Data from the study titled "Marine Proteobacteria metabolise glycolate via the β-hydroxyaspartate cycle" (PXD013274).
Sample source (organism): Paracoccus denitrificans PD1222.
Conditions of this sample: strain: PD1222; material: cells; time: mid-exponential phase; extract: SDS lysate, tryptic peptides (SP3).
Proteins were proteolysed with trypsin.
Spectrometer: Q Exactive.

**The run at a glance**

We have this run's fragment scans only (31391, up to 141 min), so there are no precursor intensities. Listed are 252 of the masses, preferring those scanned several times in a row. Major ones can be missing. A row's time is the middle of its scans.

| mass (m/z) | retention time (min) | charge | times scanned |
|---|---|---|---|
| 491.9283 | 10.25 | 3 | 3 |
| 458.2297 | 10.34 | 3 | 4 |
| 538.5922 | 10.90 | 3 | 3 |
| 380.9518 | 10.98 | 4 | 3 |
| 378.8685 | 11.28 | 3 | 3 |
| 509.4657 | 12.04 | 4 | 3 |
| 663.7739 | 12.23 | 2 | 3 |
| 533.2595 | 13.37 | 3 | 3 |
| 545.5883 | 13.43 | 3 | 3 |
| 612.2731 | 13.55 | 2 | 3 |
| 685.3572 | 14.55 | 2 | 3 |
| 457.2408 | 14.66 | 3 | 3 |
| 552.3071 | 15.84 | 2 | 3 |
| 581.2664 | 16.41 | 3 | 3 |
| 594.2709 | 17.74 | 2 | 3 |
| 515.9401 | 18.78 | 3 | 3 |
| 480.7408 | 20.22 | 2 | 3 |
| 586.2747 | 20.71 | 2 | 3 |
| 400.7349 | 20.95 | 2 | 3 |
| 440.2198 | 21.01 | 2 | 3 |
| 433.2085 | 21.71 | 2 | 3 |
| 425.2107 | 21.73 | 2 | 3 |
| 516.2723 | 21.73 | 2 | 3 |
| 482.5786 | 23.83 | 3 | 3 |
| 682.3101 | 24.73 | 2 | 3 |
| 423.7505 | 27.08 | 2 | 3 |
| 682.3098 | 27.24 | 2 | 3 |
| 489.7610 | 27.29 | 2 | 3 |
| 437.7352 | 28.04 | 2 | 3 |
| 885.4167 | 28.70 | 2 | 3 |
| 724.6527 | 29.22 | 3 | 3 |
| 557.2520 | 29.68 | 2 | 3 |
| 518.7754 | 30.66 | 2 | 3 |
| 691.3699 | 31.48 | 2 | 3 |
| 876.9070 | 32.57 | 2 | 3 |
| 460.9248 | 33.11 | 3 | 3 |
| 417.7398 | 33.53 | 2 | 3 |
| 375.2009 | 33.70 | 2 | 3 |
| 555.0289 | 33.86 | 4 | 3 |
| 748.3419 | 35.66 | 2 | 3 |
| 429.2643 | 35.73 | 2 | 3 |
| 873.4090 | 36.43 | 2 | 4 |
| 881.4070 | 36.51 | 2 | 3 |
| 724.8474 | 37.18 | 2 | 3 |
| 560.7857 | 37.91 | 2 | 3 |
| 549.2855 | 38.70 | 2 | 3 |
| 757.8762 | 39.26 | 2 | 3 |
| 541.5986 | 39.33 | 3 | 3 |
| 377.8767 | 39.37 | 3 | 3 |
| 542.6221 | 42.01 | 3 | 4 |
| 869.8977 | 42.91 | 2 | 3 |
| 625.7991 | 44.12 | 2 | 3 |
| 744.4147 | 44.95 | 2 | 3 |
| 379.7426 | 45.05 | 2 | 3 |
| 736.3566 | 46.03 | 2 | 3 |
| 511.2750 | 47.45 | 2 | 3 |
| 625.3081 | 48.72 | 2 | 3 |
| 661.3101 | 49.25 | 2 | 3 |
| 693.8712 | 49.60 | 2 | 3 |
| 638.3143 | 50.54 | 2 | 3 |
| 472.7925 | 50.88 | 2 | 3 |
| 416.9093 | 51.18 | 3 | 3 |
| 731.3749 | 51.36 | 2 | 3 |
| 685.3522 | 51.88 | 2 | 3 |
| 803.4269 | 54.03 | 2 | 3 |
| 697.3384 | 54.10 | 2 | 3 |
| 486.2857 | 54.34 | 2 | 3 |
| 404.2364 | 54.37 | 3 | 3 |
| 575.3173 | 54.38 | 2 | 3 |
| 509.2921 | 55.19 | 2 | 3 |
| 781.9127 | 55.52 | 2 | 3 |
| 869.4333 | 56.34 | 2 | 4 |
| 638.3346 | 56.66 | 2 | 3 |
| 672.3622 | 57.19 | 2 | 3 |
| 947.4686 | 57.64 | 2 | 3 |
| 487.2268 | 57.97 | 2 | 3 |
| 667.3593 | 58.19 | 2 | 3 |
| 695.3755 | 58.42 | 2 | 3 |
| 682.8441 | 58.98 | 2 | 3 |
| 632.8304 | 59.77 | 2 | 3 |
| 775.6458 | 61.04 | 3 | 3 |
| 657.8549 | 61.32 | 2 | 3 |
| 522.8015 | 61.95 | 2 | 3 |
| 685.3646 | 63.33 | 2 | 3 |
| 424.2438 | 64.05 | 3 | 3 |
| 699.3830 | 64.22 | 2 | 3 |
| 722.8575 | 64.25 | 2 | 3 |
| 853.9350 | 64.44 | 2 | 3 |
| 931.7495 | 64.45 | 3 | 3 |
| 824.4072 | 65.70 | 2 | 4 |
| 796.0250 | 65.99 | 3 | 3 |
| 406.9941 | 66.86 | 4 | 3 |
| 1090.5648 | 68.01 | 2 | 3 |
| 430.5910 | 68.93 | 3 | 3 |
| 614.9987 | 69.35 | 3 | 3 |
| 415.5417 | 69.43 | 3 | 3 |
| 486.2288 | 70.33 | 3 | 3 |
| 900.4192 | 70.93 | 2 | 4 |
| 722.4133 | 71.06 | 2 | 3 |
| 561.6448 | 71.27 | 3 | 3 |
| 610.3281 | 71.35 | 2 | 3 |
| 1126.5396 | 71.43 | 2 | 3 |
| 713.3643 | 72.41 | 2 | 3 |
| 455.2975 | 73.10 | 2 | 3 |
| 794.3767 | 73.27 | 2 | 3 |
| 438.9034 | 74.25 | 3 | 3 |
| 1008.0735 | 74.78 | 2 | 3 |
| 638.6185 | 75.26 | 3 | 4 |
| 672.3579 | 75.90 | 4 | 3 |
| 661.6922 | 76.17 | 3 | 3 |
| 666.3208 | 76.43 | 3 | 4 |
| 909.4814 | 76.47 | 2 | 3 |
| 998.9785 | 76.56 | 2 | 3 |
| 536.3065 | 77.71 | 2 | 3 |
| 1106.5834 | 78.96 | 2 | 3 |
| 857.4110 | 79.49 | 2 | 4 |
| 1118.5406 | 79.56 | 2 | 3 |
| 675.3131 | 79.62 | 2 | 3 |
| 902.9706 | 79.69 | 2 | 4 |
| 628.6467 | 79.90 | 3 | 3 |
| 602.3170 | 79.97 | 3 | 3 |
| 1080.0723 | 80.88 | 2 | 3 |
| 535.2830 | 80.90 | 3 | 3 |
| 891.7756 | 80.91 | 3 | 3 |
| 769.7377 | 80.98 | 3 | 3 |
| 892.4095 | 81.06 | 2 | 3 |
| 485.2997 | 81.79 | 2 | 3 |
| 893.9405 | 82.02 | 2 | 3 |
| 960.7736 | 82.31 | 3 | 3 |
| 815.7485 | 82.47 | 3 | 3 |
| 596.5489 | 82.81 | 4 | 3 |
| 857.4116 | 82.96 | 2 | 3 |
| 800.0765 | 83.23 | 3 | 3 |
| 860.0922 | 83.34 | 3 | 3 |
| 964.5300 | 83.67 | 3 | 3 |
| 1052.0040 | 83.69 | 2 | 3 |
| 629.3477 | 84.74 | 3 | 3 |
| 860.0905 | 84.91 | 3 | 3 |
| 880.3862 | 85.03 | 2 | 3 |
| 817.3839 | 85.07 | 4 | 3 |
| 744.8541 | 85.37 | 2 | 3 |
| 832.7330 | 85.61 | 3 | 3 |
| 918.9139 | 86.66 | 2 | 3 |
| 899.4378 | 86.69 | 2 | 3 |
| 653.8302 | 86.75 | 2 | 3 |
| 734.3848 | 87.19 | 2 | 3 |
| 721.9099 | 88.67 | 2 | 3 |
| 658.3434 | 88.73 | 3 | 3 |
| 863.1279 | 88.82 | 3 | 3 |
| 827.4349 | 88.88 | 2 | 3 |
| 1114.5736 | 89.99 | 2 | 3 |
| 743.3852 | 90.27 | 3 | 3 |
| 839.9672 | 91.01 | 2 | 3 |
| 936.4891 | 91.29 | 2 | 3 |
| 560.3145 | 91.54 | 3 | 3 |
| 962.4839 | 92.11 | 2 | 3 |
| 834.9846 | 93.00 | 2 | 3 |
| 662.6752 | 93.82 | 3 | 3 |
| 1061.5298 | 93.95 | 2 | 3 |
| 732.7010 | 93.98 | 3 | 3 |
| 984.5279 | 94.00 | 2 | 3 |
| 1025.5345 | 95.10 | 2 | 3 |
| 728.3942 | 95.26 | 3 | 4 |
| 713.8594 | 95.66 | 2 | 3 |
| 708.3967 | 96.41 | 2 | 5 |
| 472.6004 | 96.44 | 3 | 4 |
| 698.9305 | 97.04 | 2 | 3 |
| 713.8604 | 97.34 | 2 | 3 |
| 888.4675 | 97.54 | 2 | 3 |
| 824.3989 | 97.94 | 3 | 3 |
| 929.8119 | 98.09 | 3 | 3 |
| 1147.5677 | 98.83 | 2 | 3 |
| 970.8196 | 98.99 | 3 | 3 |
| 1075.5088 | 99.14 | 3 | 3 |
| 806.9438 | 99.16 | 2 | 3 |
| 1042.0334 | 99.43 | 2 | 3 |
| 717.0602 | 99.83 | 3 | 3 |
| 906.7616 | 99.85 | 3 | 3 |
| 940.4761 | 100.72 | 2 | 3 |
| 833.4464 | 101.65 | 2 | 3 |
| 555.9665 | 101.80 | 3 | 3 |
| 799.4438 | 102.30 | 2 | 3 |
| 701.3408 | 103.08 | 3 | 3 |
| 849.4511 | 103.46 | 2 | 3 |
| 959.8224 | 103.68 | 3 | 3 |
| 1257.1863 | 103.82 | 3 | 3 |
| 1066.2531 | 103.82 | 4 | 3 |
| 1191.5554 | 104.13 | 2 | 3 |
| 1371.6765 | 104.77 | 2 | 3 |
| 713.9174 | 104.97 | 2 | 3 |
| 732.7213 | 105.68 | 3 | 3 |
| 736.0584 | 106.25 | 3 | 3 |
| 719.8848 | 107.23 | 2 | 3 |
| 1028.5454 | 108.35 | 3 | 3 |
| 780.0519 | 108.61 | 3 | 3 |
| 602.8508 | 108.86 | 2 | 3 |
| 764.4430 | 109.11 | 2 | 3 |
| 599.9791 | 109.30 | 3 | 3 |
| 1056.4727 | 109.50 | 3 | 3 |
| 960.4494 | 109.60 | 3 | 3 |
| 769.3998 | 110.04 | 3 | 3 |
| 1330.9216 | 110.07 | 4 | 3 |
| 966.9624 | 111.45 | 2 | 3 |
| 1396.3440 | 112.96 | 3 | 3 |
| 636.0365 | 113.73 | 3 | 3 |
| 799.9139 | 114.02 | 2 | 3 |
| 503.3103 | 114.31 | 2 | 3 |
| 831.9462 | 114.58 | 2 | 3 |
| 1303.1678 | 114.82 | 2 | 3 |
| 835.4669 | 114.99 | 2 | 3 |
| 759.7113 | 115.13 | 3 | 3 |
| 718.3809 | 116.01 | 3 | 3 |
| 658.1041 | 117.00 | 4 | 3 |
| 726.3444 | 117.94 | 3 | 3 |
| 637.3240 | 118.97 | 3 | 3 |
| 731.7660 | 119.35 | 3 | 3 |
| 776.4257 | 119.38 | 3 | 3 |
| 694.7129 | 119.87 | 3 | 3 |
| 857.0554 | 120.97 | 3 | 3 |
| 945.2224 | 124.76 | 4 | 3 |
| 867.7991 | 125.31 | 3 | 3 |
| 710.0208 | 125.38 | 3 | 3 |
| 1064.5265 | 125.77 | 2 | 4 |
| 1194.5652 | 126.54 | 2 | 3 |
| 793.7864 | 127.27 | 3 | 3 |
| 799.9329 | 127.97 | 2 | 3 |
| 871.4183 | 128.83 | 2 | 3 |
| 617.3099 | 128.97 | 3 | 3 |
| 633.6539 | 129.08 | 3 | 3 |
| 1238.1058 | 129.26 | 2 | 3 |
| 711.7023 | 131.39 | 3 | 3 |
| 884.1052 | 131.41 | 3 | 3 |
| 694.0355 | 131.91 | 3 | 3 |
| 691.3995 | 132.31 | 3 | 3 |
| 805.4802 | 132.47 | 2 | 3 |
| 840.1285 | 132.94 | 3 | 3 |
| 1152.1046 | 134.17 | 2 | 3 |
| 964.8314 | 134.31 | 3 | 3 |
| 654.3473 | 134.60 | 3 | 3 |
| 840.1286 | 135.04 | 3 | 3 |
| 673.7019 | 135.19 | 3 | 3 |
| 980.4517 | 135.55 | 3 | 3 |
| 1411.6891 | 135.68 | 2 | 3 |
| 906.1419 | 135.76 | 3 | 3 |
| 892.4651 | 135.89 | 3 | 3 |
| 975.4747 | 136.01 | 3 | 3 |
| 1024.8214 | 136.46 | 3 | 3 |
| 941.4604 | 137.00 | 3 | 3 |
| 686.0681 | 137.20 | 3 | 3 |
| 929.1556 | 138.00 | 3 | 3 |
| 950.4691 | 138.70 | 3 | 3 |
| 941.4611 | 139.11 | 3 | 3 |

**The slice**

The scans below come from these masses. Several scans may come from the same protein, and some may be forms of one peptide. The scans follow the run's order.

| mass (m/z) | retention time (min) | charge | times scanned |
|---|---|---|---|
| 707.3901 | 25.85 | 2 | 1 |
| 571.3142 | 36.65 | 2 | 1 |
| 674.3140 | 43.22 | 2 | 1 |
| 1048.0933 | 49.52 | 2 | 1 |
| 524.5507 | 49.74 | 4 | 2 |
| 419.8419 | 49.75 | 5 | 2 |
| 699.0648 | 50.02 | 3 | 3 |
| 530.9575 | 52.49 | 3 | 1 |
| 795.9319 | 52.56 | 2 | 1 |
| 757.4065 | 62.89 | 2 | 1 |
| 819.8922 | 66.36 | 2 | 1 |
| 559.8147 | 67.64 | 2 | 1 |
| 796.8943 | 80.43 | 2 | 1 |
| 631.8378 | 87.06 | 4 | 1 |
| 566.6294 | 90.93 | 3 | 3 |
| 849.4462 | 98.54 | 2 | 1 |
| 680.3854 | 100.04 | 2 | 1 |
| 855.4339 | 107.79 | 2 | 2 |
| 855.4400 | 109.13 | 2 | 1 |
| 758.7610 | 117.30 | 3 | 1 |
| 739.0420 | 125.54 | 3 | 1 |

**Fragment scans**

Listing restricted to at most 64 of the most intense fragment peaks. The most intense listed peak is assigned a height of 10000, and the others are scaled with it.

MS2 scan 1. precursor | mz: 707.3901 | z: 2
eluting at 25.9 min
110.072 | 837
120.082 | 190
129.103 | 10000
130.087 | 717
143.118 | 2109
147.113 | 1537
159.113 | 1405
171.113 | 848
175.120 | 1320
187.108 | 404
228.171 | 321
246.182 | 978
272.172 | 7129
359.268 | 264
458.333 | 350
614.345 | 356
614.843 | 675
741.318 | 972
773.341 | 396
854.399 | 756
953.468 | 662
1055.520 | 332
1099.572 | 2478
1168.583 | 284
Annotation:
y1 +K 147.113
y2 +V 246.182
y3 +I 359.268
y4 +V 458.333
y9 1099.572
y10++ +K 614.345
b2 +SV 187.108
b9 1055.520
b10 +I 1168.583
y1-H2O 129.103
y1-NH3 130.087
y2-H2O 228.171
a2 159.113
PEHYDV internal 741.318
Imm-H 110.072
Interpretation: SVKPEHYDVIVK
Confidence in the match: firm, 99%
Runners-up: none
Source protein: Large ribosomal subunit protein uL23 (rplW, A1B029)

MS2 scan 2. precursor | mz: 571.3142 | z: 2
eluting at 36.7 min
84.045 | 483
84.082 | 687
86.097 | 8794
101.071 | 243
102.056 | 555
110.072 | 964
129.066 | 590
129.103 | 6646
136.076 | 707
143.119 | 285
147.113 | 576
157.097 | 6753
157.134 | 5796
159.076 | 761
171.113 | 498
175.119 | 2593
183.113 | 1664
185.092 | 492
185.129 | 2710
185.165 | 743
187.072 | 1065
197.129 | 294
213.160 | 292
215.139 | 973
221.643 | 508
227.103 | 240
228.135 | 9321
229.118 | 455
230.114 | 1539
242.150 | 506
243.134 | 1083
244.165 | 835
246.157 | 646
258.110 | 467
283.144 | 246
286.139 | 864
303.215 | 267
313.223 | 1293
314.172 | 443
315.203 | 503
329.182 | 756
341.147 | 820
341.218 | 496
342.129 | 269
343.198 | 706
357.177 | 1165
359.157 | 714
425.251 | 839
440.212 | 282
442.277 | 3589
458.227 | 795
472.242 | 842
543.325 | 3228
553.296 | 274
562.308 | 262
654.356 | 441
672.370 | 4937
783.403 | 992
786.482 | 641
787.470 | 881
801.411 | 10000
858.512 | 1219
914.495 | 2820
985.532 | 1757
Annotation:
y1 +R 175.119
y2 +A 246.157
y4 +PV 442.277
y5 +T 543.325
y6 +E 672.370
y7 +E 801.411
y8 +I 914.495
y9 +A 985.532
b2 +GV 157.097
b3 +A 228.135
b4 +I 341.218
y4-NH3 425.251
y6-H2O 654.356
y7-H2O 783.403
a2 129.103
a4 313.223
p-H2O++ 562.308
VA-CO internal 143.119
AI-CO internal 157.134
VA internal 171.113
AI internal 185.129
PV internal 197.129
IE-CO internal 215.139
IE internal 243.134
AIE internal 314.172
Imm-E-H2O 84.045
Imm-L/I 86.097
Imm-E 102.056
Interpretation: GVAIEETPVAR
Confidence in the match: firm, 99%
Runners-up: none
Source protein: Thioredoxin reductase (Pden_3120, A1B6Q7)

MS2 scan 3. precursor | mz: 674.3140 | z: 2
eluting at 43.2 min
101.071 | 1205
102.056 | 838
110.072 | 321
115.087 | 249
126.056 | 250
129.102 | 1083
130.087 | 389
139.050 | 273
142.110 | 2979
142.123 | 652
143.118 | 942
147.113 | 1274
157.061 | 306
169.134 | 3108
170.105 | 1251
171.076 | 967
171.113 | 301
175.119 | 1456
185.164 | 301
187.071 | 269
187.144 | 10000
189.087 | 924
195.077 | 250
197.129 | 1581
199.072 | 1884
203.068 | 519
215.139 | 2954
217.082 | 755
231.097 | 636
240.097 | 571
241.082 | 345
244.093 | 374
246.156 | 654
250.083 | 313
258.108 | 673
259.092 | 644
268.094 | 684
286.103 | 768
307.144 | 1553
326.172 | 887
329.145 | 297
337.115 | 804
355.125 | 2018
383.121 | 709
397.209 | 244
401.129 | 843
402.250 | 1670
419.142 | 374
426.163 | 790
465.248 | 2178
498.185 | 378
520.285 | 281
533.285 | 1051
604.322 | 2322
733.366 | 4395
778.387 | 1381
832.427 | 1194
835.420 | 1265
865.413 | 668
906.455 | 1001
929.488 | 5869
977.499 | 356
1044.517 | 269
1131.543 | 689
Annotation:
y1 +R 175.119
y2 +A 246.156
y4 +GV 402.250
y5 +M 533.285
y6 +A 604.322
y7 +E 733.366
y8 +V 832.427
y9 +P 929.488
y9++ 465.248
y10 +D 1044.517
y11 +S 1131.543
b2 +ES 217.082
b4 +SD 419.142
b2-H2O 199.072
b3-H2O 286.103
b4-H2O 401.129
b5-H2O 498.185
a1 102.056
a2 189.087
PVE internal 326.172
PVEA internal 397.209
Interpretation: ESSDPVEAMGVAR
Confidence in the match: firm, 99%
Runners-up: none
Source protein: tRNA modification GTPase MnmE (mnmE, A1AXX6)

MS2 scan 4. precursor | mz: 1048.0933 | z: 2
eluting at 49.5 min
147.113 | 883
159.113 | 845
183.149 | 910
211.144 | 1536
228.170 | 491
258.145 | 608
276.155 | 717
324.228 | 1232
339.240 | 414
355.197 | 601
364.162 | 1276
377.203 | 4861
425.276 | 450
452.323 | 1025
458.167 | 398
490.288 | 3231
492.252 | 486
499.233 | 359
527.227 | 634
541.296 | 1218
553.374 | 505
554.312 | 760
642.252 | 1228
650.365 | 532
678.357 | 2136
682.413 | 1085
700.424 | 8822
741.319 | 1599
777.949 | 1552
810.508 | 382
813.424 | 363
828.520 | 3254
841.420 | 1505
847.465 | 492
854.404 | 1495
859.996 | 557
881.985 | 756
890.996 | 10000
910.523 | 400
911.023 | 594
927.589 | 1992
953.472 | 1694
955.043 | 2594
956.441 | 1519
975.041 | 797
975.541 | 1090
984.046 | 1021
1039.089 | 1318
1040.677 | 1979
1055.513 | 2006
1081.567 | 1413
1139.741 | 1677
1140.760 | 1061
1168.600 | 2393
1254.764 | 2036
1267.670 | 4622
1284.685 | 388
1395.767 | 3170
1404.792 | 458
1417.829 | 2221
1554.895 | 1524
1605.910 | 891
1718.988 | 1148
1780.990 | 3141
Compared with scan 1, this peptide measures about 681.41 Da heavier. The peaks in common include scan 1's b9, b10 and y1. Moved by the same mass, divided by the ion's charge: that scan's y2 to 927.589 (y8 here), y3 to 1040.677 (y9 here), y4 to 1139.741 (y10 here), y9 to 1780.990 (y15 here), y10++ to 955.043 (y16++ here).
Annotation:
y1 +K 147.113
y2 +E 276.155
y3 +T 377.203
y4 +I 490.288
y6 +PI 700.424
y7 +K 828.520
y8 +V 927.589
y9 +I 1040.677
y10 +V 1139.741
y11 +D 1254.764
y12 +Y 1417.829
y13 +H 1554.895
y13++ 777.949
y15 +PE 1780.990
y15++ 890.996
y16++ +K 955.043
b5 541.296
b6 +H 678.357
b7 +Y 841.420
b8 +D 956.441
b9 +V 1055.513
b10 +I 1168.600
b11 +V 1267.670
b12 +K 1395.767
b14 +PI 1605.910
b15 +I 1718.988
b15++ 859.996
b16++ +T 910.523
b17++ +E 975.041
y2-H2O 258.145
y6-H2O 682.413
y7-H2O 810.508
y15-H2O++ 881.985
a2 159.113
a6 650.365
a7 813.424
p-H2O++ 1039.089
PI-CO internal 183.149
PI internal 211.144
VK internal 228.170
PII internal 324.228
KPI internal 339.240
KPE internal 355.197
PEH internal 364.162
PIIT internal 425.276
KPII internal 452.323
PEHY internal 527.227
PEHYD internal 642.252
PEHYDV internal 741.319
b16++ isotope 911.023
b17++ isotope 975.541
Interpretation: SVKPEHYDVIVKPIITEK
Confidence in the match: firm, 99%
Runners-up: none
Source protein: Large ribosomal subunit protein uL23 (rplW, A1B029)

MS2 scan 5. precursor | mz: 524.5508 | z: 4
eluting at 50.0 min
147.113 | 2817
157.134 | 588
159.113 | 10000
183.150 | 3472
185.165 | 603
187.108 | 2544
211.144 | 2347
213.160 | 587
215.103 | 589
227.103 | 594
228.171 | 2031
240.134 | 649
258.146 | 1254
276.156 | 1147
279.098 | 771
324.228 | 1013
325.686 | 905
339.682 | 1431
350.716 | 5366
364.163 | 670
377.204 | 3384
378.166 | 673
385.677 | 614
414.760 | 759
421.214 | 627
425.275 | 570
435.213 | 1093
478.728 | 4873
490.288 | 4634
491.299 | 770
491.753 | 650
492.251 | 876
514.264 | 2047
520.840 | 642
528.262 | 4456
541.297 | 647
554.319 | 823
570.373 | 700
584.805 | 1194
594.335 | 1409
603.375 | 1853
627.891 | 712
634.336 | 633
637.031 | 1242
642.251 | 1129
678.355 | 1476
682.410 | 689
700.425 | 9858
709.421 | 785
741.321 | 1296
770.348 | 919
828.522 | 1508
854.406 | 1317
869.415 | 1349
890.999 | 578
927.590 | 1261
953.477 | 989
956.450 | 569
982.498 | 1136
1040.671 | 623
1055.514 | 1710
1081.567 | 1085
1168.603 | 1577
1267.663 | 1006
The same neutral mass as scan 4, in a different charge state and at about the same time. The peaks in common include that scan's y2, y3, y4, y6, y7, y8, y9 and y15++.
Annotation:
y1 +K 147.113
y2 +E 276.156
y3 +T 377.204
y4 +I 490.288
y5 +I 603.375
y6 +P 700.425
y6++ 350.716
y7 +K 828.522
y7++ 414.760
y8 +V 927.590
y9 +I 1040.671
y9++ 520.840
y10++ +V 570.373
y11++ +D 627.891
y12++ +Y 709.421
y15++ +PEH 890.999
y15+++ 594.335
y16+++ +K 637.031
b2 +SV 187.108
b5 +KPE 541.297
b6 +H 678.355
b6++ 339.682
b7++ +Y 421.214
b8 +D 956.450
b8++ 478.728
b9 +V 1055.514
b9++ 528.262
b10 +I 1168.603
b10++ 584.805
b11 +V 1267.663
b11++ 634.336
y2-H2O 258.146
y6-H2O 682.410
a2 159.113
PI-CO internal 183.150
VI-CO internal 185.165
PI internal 211.144
VI internal 213.160
DV internal 215.103
PE internal 227.103
VK internal 228.171
YD internal 279.098
PII internal 324.228
PEH internal 364.163
YDV internal 378.166
PIIT internal 425.275
PIITE internal 554.319
PEHYD internal 642.251
PEHYDV internal 741.321
Interpretation: SVKPEHYDVIVKPIITEK
Confidence in the match: firm, 99%
Runners-up: none
Source protein: Large ribosomal subunit protein uL23 (rplW, A1B029)

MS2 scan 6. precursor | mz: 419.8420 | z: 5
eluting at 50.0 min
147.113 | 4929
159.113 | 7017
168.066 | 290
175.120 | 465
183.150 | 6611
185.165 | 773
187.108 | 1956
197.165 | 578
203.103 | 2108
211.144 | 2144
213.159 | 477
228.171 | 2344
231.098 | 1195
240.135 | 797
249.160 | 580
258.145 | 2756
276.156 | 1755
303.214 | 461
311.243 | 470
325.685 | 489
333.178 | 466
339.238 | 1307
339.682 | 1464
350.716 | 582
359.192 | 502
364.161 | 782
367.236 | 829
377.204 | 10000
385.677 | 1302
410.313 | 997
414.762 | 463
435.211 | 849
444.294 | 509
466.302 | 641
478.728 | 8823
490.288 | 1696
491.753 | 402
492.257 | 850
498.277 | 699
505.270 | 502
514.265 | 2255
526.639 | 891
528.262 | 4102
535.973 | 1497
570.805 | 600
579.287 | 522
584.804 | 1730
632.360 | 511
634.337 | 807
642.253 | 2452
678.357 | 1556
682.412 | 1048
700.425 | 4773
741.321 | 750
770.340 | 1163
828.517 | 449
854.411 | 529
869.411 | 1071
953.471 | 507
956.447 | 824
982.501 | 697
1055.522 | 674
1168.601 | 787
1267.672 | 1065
The same neutral mass as scan 5, at another charge and at about the same time. Recurring here: that scan's y1, y2, y3, y4, y6, y6++, y7 and y7++.
Annotation:
y1 +K 147.113
y2 +E 276.156
y3 +T 377.204
y4 +I 490.288
y6 +PI 700.425
y6++ 350.716
y7 +K 828.517
y7++ 414.762
b2 +SV 187.108
b6 678.357
b6++ 339.682
b8 +YD 956.447
b8++ 478.728
b9 +V 1055.522
b9++ 528.262
b10 +I 1168.601
b10++ 584.804
b11 +V 1267.672
b11++ 634.337
b13+++ +KP 498.277
b14+++ +I 535.973
y2-H2O 258.145
y3-H2O 359.192
y6-H2O 682.412
a2 159.113
PI-CO internal 183.150
VI-CO internal 185.165
TE-CO internal 203.103
PI internal 211.144
VI internal 213.159
VK internal 228.171
TE internal 231.098
KPI internal 339.238
PEH internal 364.161
KPEH internal 492.257
PEHYD internal 642.253
PEHYDV internal 741.321
Interpretation: SVKPEHYDVIVKPIITEK
Confidence in the match: firm, 99%
Runners-up: none
Source protein: Large ribosomal subunit protein uL23 (rplW, A1B029)

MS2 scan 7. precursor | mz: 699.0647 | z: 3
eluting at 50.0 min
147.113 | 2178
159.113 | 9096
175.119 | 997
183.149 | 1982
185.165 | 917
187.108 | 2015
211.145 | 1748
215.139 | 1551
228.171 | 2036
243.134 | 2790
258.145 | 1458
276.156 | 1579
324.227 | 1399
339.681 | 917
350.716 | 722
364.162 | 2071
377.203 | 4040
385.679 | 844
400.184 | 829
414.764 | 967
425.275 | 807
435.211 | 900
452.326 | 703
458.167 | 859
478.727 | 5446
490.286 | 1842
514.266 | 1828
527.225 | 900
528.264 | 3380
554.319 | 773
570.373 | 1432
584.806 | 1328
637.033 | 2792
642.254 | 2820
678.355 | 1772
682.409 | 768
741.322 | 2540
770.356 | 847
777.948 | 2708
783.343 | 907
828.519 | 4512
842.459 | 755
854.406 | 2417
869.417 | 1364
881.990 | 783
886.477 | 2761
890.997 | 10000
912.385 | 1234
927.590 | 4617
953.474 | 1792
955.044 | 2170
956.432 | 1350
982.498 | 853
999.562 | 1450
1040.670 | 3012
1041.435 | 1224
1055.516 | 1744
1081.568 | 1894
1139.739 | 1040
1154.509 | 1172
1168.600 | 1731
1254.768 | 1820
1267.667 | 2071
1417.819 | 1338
The same neutral mass as scan 4, in a different charge state and at about the same time. Recurring here: that scan's y8, y9, y10, y11, y12, y13++, y15++ and y16++.
Annotation:
y1 +K 147.113
y2 +E 276.156
y3 +T 377.203
y4 +I 490.286
y6++ +PI 350.716
y7 +K 828.519
y7++ 414.764
y8 +V 927.590
y9 +I 1040.670
y10 +V 1139.739
y10++ 570.373
y11 +D 1254.768
y12 +Y 1417.819
y13++ +H 777.948
y15++ +PE 890.997
y16++ +K 955.044
y16+++ 637.033
b2 +SV 187.108
b6 678.355
b6++ 339.681
b8++ +YD 478.727
b9 +V 1055.516
b9++ 528.264
b10 +I 1168.600
b10++ 584.806
b11 +V 1267.667
y2-H2O 258.145
y6-H2O 682.409
y15-H2O++ 881.990
a2 159.113
PI-CO internal 183.149
PI internal 211.145
IT internal 215.139
VK internal 228.171
PII internal 324.227
PEH internal 364.162
PIIT internal 425.275
KPII internal 452.326
PEHY internal 527.225
PIITE internal 554.319
PEHYD internal 642.254
PEHYDV internal 741.322
Interpretation: SVKPEHYDVIVKPIITEK
Confidence in the match: firm, 99%
Runners-up: none
Source protein: Large ribosomal subunit protein uL23 (rplW, A1B029)

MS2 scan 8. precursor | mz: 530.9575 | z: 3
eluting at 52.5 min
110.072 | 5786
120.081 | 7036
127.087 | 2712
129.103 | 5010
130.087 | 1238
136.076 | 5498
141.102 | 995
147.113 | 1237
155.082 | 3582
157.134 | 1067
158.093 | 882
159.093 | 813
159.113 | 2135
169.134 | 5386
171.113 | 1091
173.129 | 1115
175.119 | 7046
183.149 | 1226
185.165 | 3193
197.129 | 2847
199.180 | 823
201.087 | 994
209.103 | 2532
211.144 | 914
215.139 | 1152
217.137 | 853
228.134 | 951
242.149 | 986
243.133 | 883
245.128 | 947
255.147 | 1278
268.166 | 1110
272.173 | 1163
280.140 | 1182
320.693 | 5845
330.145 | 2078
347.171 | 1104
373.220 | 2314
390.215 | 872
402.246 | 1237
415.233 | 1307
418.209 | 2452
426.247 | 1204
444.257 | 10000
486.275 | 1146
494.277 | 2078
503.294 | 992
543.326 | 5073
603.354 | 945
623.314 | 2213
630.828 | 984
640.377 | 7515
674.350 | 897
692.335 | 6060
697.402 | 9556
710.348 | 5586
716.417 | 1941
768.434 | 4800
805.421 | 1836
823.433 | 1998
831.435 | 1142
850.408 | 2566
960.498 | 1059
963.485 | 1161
Annotation:
y1 +R 175.119
y2 +P 272.173
y3 +T 373.220
y4 +A 444.257
y5 +V 543.326
y6 +P 640.377
y6++ 320.693
y7 +G 697.402
y8 +A 768.434
b2 +AH 209.103
b3 +A 280.140
b5 +TL 494.277
b6 +E 623.314
b7 +S 710.348
b8 +L 823.433
y1-NH3 158.093
y2-NH3 255.147
y4-H2O 426.247
b7-H2O 692.335
b8-H2O 805.421
GP-CO internal 127.087
GP internal 155.082
PV-CO internal 169.134
VA internal 171.113
PV internal 197.129
TL internal 215.139
LAG internal 242.149
LE internal 243.133
PVA internal 268.166
Imm-H 110.072
Interpretation: AHATLESLAGPVATPR
Confidence in the match: firm, 99%
Runners-up: none
Source protein: tRNA modification GTPase MnmE (mnmE, A1AXX6)

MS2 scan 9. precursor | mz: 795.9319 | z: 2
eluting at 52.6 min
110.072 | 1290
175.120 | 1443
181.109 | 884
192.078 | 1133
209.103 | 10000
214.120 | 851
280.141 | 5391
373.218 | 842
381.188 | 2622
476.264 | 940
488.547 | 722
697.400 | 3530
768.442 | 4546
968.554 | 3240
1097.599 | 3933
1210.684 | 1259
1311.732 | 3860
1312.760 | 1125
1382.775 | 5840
The same neutral mass as scan 8, at another charge and at about the same time. Shared peaks include scan 8's b2, b3, y1, y3, y7 and y8.
Annotation:
y1 +R 175.120
y3 +TP 373.218
y7 697.400
y8 +A 768.442
y10 +SL 968.554
y11 +E 1097.599
y12 +L 1210.684
y13 +T 1311.732
y14 +A 1382.775
b2 +AH 209.103
b3 +A 280.141
b4 +T 381.188
b5-H2O 476.264
a2 181.109
Imm-H 110.072
Interpretation: AHATLESLAGPVATPR
Confidence in the match: firm, 99%
Runners-up: none
Source protein: tRNA modification GTPase MnmE (mnmE, A1AXX6)

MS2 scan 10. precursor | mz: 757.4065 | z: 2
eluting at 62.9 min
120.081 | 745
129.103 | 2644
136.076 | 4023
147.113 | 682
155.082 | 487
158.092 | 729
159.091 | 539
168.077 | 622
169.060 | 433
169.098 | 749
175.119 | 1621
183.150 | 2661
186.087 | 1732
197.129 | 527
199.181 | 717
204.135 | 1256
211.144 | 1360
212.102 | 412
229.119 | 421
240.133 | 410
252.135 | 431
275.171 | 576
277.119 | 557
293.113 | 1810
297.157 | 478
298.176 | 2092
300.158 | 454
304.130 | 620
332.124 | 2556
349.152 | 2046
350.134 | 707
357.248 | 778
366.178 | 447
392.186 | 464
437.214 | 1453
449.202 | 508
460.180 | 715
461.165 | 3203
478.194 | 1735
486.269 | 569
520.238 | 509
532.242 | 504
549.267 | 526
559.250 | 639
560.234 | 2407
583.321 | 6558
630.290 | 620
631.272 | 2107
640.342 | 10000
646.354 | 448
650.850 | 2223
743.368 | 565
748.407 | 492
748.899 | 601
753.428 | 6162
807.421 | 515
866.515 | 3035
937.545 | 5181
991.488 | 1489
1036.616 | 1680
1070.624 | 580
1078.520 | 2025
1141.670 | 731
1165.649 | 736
Annotation:
y1 +K 147.113
y2 +G 204.135
y3 +A 275.171
y5 +PN 486.269
y6 +P 583.321
y7 +G 640.342
y8 +I 753.428
y9 +I 866.515
y10 +A 937.545
y11 +V 1036.616
y12 +E 1165.649
b2 +QG 186.087
b3 +Y 349.152
b4 +E 478.194
y1-H2O 129.103
b2-H2O 168.077
b2-NH3 169.060
b3-NH3 332.124
b4-H2O 460.180
b4-NH3 461.165
b5-H2O 559.250
b5-NH3 560.234
b6-H2O 630.290
b6-NH3 631.272
b7-H2O 743.368
a2 158.092
p-H2O++ 748.407
p-NH3++ 748.899
GP internal 155.082
PN internal 212.102
EV internal 229.119
GPP internal 252.135
YE internal 293.113
EVA internal 300.158
GYE internal 350.134
GPPN internal 366.178
PPNAG internal 437.214
GYEV internal 449.202
Imm-Y 136.076
Interpretation: QGYEVAIIGPPNAGK
Confidence in the match: firm, 99%
Runners-up: none
Source protein: tRNA modification GTPase MnmE (mnmE, A1AXX6)

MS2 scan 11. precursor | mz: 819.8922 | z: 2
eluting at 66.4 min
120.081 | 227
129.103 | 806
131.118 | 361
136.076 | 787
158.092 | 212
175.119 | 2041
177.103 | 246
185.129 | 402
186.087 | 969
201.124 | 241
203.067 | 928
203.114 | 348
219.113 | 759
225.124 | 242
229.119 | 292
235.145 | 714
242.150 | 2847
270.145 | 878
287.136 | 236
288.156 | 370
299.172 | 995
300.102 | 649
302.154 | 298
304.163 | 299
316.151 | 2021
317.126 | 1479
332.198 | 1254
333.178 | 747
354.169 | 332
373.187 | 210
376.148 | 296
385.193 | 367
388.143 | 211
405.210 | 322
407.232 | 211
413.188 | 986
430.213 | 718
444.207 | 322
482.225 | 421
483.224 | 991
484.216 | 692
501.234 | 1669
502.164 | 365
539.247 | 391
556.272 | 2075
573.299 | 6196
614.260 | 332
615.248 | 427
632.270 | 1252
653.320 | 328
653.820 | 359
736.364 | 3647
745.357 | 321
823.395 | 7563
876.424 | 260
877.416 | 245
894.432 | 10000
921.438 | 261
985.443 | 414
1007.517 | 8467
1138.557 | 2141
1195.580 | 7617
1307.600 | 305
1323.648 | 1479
Annotation:
y1 +R 175.119
y2 +E 304.163
y3 +T 405.210
y5 +PA 573.299
y6 +Y 736.364
y7 +S 823.395
y8 +A 894.432
y9 +L 1007.517
y10 +M 1138.557
y11 +G 1195.580
y12 +Q 1323.648
b2 +SD 203.067
b3 +I 316.151
b4 +Q 444.207
b5 +G 501.234
b6 +M 632.270
b7 +L 745.357
y1-NH3 158.092
y2-NH3 287.136
y5-NH3 556.272
y8-H2O 876.424
y12-H2O++ 653.320
b5-H2O 483.224
b6-H2O 614.260
b6-NH3 615.248
a3 288.156
LA internal 185.129
QG internal 186.087
DI-CO internal 201.124
DI internal 229.119
IQ internal 242.150
PAT internal 270.145
IQG internal 299.172
GML internal 302.154
QGM internal 317.126
IQGM internal 430.213
Imm-Y 136.076
y12-H2O++ isotope 653.820
Interpretation: SDIQGMLASYPATER
Confidence in the match: firm, 99%
Runners-up: none
Source protein: tRNA modification GTPase MnmE (mnmE, A1AXX6)

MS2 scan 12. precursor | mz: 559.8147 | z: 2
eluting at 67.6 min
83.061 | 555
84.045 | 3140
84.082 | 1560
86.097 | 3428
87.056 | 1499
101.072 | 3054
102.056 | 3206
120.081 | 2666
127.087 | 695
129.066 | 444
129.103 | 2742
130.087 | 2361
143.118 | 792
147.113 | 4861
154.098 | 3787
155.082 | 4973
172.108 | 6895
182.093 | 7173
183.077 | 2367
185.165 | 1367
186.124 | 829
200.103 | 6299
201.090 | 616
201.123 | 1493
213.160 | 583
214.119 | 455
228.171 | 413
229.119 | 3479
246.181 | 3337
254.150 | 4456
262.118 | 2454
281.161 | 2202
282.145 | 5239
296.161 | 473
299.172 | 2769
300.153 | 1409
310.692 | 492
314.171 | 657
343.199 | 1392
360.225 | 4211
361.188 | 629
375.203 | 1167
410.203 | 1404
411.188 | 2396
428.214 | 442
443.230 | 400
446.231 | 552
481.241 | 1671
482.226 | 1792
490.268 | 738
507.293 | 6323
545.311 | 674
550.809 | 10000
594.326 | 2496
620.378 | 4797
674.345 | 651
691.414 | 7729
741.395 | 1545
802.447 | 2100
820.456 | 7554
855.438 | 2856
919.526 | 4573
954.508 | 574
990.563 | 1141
Annotation:
y1 +K 147.113
y2 +V 246.181
y3 +N 360.225
y4 +F 507.293
y5 +L 620.378
y5++ 310.692
y6 +A 691.414
y7 +E 820.456
y8 +V 919.526
y9 +A 990.563
b2 +QA 200.103
b3 +V 299.172
b4 +E 428.214
y1-H2O 129.103
y1-NH3 130.087
y2-H2O 228.171
y3-NH3 343.199
y4-NH3 490.268
y7-H2O 802.447
b2-H2O 182.093
b2-NH3 183.077
b3-H2O 281.161
b3-NH3 282.145
b4-H2O 410.203
b4-NH3 411.188
b5-H2O 481.241
b5-NH3 482.226
b6-H2O 594.326
b7-H2O 741.395
b8-H2O 855.438
b9-H2O 954.508
a1 101.072
a2 172.108
p-H2O++ 550.809
NV-CO internal 186.124
VE-CO internal 201.123
NV internal 214.119
VE internal 229.119
FN internal 262.118
EAL-H2O internal 296.161
EAL internal 314.171
FNV internal 361.188
LFN internal 375.203
Imm-E-H2O 84.045
Imm-K-NH3 84.082
Imm-L/I 86.097
Imm-N 87.056
Imm-E 102.056
Imm-F 120.081
Interpretation: QAVEALFNVK
Confidence in the match: firm, 99%
Runners-up: none
Source protein: Large ribosomal subunit protein uL23 (rplW, A1B029)

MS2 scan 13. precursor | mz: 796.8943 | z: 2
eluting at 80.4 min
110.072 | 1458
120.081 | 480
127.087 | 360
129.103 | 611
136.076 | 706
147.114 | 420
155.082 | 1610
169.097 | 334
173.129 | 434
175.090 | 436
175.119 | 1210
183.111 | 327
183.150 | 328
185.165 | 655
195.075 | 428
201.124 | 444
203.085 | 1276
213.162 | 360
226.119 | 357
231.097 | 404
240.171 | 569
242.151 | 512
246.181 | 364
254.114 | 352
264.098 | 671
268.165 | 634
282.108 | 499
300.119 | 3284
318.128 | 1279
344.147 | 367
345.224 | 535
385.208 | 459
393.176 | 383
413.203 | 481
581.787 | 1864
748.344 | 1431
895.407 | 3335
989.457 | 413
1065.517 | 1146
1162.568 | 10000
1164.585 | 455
Annotation:
y1 +R 175.119
y3 +VA 345.224
y7 748.344
y8 +F 895.407
y10 +GI 1065.517
y11 +P 1162.568
y11++ 581.787
b2 +ET 231.097
b3 +S 318.128
b3-H2O 300.119
b4-H2O 413.203
PG-CO internal 127.087
PG internal 155.082
SL-CO internal 173.129
SL-H2O internal 183.111
SL internal 201.124
LPG internal 268.165
Imm-F 120.081
Interpretation: ETSLPGIFAC(cam)GDVAR
Confidence in the match: firm, 99%
Runners-up: none
Source protein: Thioredoxin reductase (Pden_3120, A1B6Q7)

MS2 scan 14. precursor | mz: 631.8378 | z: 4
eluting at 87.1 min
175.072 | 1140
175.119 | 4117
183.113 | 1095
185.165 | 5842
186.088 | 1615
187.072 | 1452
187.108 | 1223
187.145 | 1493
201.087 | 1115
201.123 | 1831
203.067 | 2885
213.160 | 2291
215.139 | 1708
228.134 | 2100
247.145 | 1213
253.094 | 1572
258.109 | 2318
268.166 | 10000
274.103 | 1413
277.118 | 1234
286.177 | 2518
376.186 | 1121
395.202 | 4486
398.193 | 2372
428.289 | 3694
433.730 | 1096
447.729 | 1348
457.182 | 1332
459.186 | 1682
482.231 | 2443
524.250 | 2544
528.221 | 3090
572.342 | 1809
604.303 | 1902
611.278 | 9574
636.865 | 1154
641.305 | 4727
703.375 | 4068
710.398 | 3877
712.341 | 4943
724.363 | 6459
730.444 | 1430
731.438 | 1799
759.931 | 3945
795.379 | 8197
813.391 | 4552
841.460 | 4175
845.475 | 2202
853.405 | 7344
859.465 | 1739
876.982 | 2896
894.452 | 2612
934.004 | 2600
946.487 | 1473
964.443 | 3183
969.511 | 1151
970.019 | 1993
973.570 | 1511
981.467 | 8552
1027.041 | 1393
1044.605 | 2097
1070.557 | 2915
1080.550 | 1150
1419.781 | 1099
Annotation:
y4 428.289
y6+++ +SK 215.139
y7 +S 730.444
y8 +D 845.475
y9 +K 973.570
y10 +A 1044.605
y11++ +V 572.342
y12++ +E 636.865
y13 +F 1419.781
y13++ 710.398
y14++ +V 759.931
y15++ +Y 841.460
y16++ +A 876.982
y17++ +N 934.004
y18++ +A 969.511
y19++ +D 1027.041
y20++ +S 1070.557
b3 +ATL 286.177
b3-H2O 268.166
SDA internal 274.103
VFE internal 376.186
y18++ isotope 970.019
Interpretation: ATLVSDANAYVFEVAKDSSKPAIK
Confidence in the match: firm, 99%
Runners-up: none
Source protein: Large ribosomal subunit protein uL23 (rplW, A1B029)

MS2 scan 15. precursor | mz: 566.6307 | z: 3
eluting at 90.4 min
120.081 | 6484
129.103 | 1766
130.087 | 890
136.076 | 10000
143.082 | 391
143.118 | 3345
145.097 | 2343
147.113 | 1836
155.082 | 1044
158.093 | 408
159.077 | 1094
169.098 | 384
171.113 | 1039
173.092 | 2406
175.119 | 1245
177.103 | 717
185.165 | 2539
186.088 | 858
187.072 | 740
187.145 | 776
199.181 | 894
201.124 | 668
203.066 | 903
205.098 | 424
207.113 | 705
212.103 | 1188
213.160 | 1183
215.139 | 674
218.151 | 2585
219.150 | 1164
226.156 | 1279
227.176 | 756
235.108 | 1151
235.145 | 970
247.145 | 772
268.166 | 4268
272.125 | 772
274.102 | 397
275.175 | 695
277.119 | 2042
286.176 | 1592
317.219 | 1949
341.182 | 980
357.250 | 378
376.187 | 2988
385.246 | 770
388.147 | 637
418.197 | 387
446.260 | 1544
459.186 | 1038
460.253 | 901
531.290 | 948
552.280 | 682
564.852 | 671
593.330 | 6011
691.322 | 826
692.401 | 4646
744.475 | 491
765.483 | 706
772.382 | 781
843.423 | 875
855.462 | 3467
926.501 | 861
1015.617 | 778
Against scan 14, the neutral mass is about 826.45 Da lighter. Recurring here: that scan's b3. Shifted by that mass: that scan's y9 to 147.113 (y1 here), y10 to 218.151 (y2 here), y13 to 593.330 (y5 here).
Annotation:
y1 +K 147.113
y2 +A 218.151
y3 +V 317.219
y4 +E 446.260
y5 +F 593.330
y6 +V 692.401
y7 +Y 855.462
y8 +A 926.501
b2 +AT 173.092
b3 +L 286.176
b4 +V 385.246
b8 772.382
b9 +A 843.423
y1-H2O 129.103
y1-NH3 130.087
y2-NH3 201.124
b2-H2O 155.082
b3-H2O 268.166
a2 145.097
a4 357.250
VA-CO internal 143.118
AN-CO internal 158.093
DA-CO internal 159.077
VA internal 171.113
LV-CO internal 185.165
AN internal 186.088
DA internal 187.072
TL-CO internal 187.145
SD internal 203.066
AY-CO internal 207.113
LV internal 213.160
TL internal 215.139
VF-CO internal 219.150
AY internal 235.108
VF internal 247.145
SDA internal 274.102
FE internal 277.119
VFE internal 376.187
SDAN internal 388.147
Imm-F 120.081
Imm-Y 136.076
Interpretation: ATLVSDANAYVFEVAK
Confidence in the match: firm, 99%
Runners-up: none
Source protein: Large ribosomal subunit protein uL23 (rplW, A1B029)

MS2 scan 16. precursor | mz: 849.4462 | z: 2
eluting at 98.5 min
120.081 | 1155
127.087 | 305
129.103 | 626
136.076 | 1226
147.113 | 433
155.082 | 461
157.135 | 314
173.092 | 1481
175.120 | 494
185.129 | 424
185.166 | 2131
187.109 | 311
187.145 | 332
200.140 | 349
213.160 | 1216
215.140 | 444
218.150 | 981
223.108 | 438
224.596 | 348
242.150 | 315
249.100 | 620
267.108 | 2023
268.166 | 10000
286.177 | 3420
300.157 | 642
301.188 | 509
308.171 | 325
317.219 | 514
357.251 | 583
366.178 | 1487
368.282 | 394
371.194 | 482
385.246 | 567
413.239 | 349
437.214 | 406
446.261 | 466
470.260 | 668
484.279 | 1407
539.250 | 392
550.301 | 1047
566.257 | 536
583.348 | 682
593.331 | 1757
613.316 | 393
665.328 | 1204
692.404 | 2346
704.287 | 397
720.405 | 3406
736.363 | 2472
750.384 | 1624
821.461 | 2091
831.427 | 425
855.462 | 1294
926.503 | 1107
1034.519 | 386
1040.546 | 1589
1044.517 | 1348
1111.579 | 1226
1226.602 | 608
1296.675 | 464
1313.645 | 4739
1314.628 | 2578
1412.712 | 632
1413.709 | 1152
Same neutral mass as scan 15, in a different charge state, but 8 min later. Recurring here: that scan's y1, y2, y3, y4, y5, y6, y7 and y8.
Annotation:
y1 +K 147.113
y2 +A 218.150
y3 +V 317.219
y4 +E 446.261
y5 +F 593.331
y6 +V 692.404
y7 +Y 855.462
y8 +A 926.503
y9 +N 1040.546
y10 +A 1111.579
y11 +D 1226.602
y12 +S 1313.645
y13 +V 1412.712
b2 +AT 173.092
b3 +L 286.177
b4 +V 385.246
y1-H2O 129.103
y2-H2O 200.140
b2-H2O 155.082
b3-H2O 268.166
a4 357.251
LV-CO internal 185.166
VS internal 187.109
TL-CO internal 187.145
LV internal 213.160
TL internal 215.140
EVA internal 300.157
YVFE internal 539.250
Imm-F 120.081
Imm-Y 136.076
Interpretation: ATLVSDANAYVFEVAK
Confidence in the match: good, 90%
Runners-up: none
Source protein: Large ribosomal subunit protein uL23 (rplW, A1B029)

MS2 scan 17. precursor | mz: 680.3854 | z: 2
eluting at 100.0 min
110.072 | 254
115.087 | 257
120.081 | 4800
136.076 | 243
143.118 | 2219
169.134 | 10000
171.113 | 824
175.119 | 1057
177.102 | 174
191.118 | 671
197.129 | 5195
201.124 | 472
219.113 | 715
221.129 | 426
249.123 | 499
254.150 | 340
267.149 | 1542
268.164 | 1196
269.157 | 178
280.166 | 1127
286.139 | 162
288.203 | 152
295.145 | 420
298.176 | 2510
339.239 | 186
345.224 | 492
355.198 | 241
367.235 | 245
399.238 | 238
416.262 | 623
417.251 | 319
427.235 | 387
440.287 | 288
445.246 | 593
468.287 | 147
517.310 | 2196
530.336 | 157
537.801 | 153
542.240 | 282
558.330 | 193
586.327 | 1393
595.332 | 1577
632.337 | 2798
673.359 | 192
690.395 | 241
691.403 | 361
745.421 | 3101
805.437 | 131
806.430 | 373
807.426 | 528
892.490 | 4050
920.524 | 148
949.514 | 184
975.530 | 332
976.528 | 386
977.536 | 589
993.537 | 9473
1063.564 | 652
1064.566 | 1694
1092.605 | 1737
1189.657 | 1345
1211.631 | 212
Annotation:
y1 +R 175.119
y2 +L 288.203
y3 +G 345.224
y4 +A 416.262
y5 +T 517.310
y6 +D 632.337
y7 +L 745.421
y8 +F 892.490
y9 +T 993.537
y10 +V 1092.605
y11 +P 1189.657
y11++ 595.332
b2 +GL 171.113
b3 +P 268.164
b4 +V 367.235
b5 +T 468.287
y4-NH3 399.238
y9-H2O 975.530
y10-H2O++ 537.801
y11-H2O++ 586.327
a2 143.118
a4 339.239
a5 440.287
PV-CO internal 169.134
PV internal 197.129
VT internal 201.124
TF-CO internal 221.129
TF internal 249.123
PVT-H2O internal 280.166
PVT internal 298.176
PVTF internal 445.246
PVTFL internal 558.330
PVTFLD internal 673.359
Imm-F 120.081
y9-H2O isotope 976.528
Interpretation: GLPVTFLDTAGLR
Confidence in the match: firm, 99%
Runners-up: none
Source protein: tRNA modification GTPase MnmE (mnmE, A1AXX6)

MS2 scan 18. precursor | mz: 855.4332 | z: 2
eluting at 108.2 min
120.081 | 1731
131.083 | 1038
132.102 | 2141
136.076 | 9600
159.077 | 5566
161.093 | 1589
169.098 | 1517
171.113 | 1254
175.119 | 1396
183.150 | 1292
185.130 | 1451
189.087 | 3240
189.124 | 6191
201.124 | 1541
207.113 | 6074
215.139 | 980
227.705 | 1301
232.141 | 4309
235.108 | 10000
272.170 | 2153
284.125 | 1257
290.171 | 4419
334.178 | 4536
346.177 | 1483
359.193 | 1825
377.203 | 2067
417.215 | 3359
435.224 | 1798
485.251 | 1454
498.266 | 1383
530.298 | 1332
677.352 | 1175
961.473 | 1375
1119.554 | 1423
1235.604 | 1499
Annotation:
y1 +L 132.102
y2 +G 189.124
y3 +T 290.171
y4 +S 377.203
b2 +AY 235.108
b3 +V 334.178
b4 +T 435.224
b6 +LE 677.352
y2-H2O 171.113
y4-H2O 359.193
b4-H2O 417.215
b5-H2O 530.298
a2 207.113
TG-CO internal 131.083
TG internal 159.077
ST-CO internal 161.093
ST internal 189.087
VT internal 201.124
TL internal 215.139
Imm-Y 136.076
Interpretation: AYVTLEAGNSIDVSTGL
Confidence in the match: firm, 99%
Runners-up: none
Source protein: Large ribosomal subunit protein uL23 (rplW, A1B029)

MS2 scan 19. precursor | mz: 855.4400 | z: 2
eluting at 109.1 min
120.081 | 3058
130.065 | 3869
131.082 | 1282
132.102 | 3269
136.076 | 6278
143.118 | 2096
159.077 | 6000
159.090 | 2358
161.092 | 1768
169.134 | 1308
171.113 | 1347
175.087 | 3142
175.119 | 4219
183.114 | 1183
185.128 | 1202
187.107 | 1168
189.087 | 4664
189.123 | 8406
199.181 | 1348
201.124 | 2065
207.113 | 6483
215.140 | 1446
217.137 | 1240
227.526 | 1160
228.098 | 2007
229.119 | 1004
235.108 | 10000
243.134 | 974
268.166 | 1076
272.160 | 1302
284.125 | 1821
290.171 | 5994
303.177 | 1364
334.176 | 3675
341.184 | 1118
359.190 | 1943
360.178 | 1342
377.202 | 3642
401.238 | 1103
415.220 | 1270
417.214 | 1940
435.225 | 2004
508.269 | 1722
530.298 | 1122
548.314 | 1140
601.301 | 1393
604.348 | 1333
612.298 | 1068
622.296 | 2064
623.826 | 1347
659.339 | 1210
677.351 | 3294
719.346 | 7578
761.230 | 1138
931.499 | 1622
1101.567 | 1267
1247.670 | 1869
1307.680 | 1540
The same precursor as scan 18. Recurring here: scan 18's b2, b3, b4, b6, y1, y2, y3 and y4.
Annotation:
y1 +L 132.102
y2 +G 189.123
y3 +T 290.171
y4 +S 377.202
b2 +AY 235.108
b3 +V 334.176
b4 +T 435.225
b5 +L 548.314
b6 +E 677.351
y2-H2O 171.113
y3-H2O 272.160
y4-H2O 359.190
b4-H2O 417.214
b5-H2O 530.298
b6-H2O 659.339
b11-H2O 1101.567
a2 207.113
TG-CO internal 131.082
TG internal 159.077
ST-CO internal 161.092
VT-H2O internal 183.114
VS internal 187.107
ST internal 189.087
VT internal 201.124
TL internal 215.140
ID internal 229.119
LE internal 243.134
TLEA internal 415.220
Imm-Y 136.076
Interpretation: AYVTLEAGNSIDVSTGL
Confidence in the match: good, 90%
Runners-up: none
Source protein: Large ribosomal subunit protein uL23 (rplW, A1B029)

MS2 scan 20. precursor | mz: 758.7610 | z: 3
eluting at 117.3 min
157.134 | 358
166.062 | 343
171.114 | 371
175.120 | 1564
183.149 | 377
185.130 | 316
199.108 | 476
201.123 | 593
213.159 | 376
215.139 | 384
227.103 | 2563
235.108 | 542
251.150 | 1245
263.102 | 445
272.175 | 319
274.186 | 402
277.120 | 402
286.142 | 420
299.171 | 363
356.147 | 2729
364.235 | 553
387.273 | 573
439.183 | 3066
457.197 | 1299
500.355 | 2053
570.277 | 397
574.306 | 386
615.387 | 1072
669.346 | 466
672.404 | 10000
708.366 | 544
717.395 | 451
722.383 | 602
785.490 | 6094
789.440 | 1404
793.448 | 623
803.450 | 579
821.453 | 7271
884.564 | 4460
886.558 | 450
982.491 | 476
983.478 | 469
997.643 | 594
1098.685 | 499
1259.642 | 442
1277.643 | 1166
Annotation:
y1 +R 175.120
y2 +V 274.186
y3 +I 387.273
y4 +I 500.355
y5 +D 615.387
y6 +G 672.404
y7 +L 785.490
y8 +V 884.564
y9 +L 997.643
y10 +T 1098.685
b2 +IH 251.150
b3 +L 364.235
b7 722.383
b8 +V 821.453
b12 1277.643
b8-H2O 803.450
b12-H2O 1259.642
LG internal 171.114
PE-CO internal 199.108
LS internal 201.123
LV internal 213.159
TL internal 215.139
PE internal 227.103
LGD internal 286.142
PEE internal 356.147
PEET internal 457.197
PEETL internal 570.277
PEETLV internal 669.346
Interpretation: IHLSVDGVPEETLVLGDIIVR
Confidence in the match: firm, 99%
Runners-up: none
Source protein: tRNA modification GTPase MnmE (mnmE, A1AXX6)

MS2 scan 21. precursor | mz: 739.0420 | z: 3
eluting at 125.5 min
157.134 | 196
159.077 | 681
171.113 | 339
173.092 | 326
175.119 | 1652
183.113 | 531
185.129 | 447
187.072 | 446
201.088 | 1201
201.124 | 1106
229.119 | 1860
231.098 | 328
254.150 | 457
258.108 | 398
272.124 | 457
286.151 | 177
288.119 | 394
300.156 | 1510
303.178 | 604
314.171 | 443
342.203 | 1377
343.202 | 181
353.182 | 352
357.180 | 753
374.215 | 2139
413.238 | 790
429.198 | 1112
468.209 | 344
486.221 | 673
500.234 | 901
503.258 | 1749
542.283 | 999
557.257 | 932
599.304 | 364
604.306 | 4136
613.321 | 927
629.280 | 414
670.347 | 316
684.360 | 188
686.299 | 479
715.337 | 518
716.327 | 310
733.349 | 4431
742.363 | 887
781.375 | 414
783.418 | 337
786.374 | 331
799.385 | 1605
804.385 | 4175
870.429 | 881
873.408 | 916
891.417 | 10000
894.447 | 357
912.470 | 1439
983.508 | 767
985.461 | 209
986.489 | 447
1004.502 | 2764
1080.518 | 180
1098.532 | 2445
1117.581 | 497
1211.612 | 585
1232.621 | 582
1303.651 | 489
Annotation:
y1 +R 175.119
y2 +Q 303.178
y3 +A 374.215
y4 +E 503.258
y5 +T 604.306
y6 +E 733.349
y7 +A 804.385
y8 +S 891.417
y9 +L 1004.502
y10 +L 1117.581
y11 +D 1232.621
y12 +A 1303.651
b2 +ID 229.119
b3 +L 342.203
b4 +A 413.238
b5 +E 542.283
b6 +A 613.321
b7 +E 742.363
b8 +G 799.385
b9 +L 912.470
b10 +A 983.508
b11 +D 1098.532
b12 +L 1211.612
y2-NH3 286.151
y6-H2O 715.337
y6-NH3 716.327
y7-H2O 786.374
y8-H2O 873.408
y9-H2O 986.489
b8-H2O 781.375
b11-H2O 1080.518
a2 201.124
LA-CO internal 157.134
SA internal 159.077
GL internal 171.113
AE-CO internal 173.092
LA internal 185.129
EG internal 187.072
AE internal 201.088
ET internal 231.098
AEG internal 258.108
AEA internal 272.124
SAE internal 288.119
DLA internal 300.156
LAE internal 314.171
GLAD internal 357.180
DLAE internal 429.198
Interpretation: IDLAEAEGLADLLSAETEAQR
Confidence in the match: firm, 99%
Runners-up: none
Source protein: tRNA modification GTPase MnmE (mnmE, A1AXX6)

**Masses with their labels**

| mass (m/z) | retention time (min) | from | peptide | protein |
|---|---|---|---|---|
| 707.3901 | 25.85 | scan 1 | SVKPEHYDVIVK | rplW |
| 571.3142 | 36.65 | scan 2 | GVAIEETPVAR | Thioredoxin reductase (A1B6Q7) |
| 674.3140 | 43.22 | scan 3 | ESSDPVEAMGVAR | mnmE |
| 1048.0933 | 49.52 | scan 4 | SVKPEHYDVIVKPIITEK | rplW |
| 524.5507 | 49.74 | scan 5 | SVKPEHYDVIVKPIITEK | rplW |
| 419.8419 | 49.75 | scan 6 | SVKPEHYDVIVKPIITEK | rplW |
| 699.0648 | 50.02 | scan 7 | SVKPEHYDVIVKPIITEK | rplW |
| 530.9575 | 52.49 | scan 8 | AHATLESLAGPVATPR | mnmE |
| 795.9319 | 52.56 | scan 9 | AHATLESLAGPVATPR | mnmE |
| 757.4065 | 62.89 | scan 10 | QGYEVAIIGPPNAGK | mnmE |
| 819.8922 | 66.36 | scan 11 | SDIQGMLASYPATER | mnmE |
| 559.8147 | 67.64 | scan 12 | QAVEALFNVK | rplW |
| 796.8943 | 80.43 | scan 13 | ETSLPGIFAC(cam)GDVAR | Thioredoxin reductase (A1B6Q7) |
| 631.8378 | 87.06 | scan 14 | ATLVSDANAYVFEVAKDSSKPAIK | rplW |
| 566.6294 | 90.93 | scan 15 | ATLVSDANAYVFEVAK | rplW |
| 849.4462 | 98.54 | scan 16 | ATLVSDANAYVFEVAK | rplW |
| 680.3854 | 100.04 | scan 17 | GLPVTFLDTAGLR | mnmE |
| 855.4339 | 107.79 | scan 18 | AYVTLEAGNSIDVSTGL | rplW |
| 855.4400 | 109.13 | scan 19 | AYVTLEAGNSIDVSTGL | rplW |
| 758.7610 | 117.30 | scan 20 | IHLSVDGVPEETLVLGDIIVR | mnmE |
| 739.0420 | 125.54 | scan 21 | IDLAEAEGLADLLSAETEAQR | mnmE |

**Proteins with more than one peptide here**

- Scans 1, 4, 5, 6, 7, 12, 14, 15, 16, 18 and 19: 6 peptides of Large ribosomal subunit protein uL23 (rplW, A1B029). These scans cover residues 2-53 and 82-98 of its 98 residues.
- Scans 2 and 13: 2 peptides of Thioredoxin reductase (Pden_3120, A1B6Q7). These scans cover residues 187-197 and 253-267 of its 294 residues.
- Scans 3, 8, 9, 10, 11, 17, 20 and 21: 7 peptides of tRNA modification GTPase MnmE (mnmE, A1AXX6). These scans cover residues 26-41, 116-136, 193-207, 210-224, 258-283 and 295-315 of its 419 residues.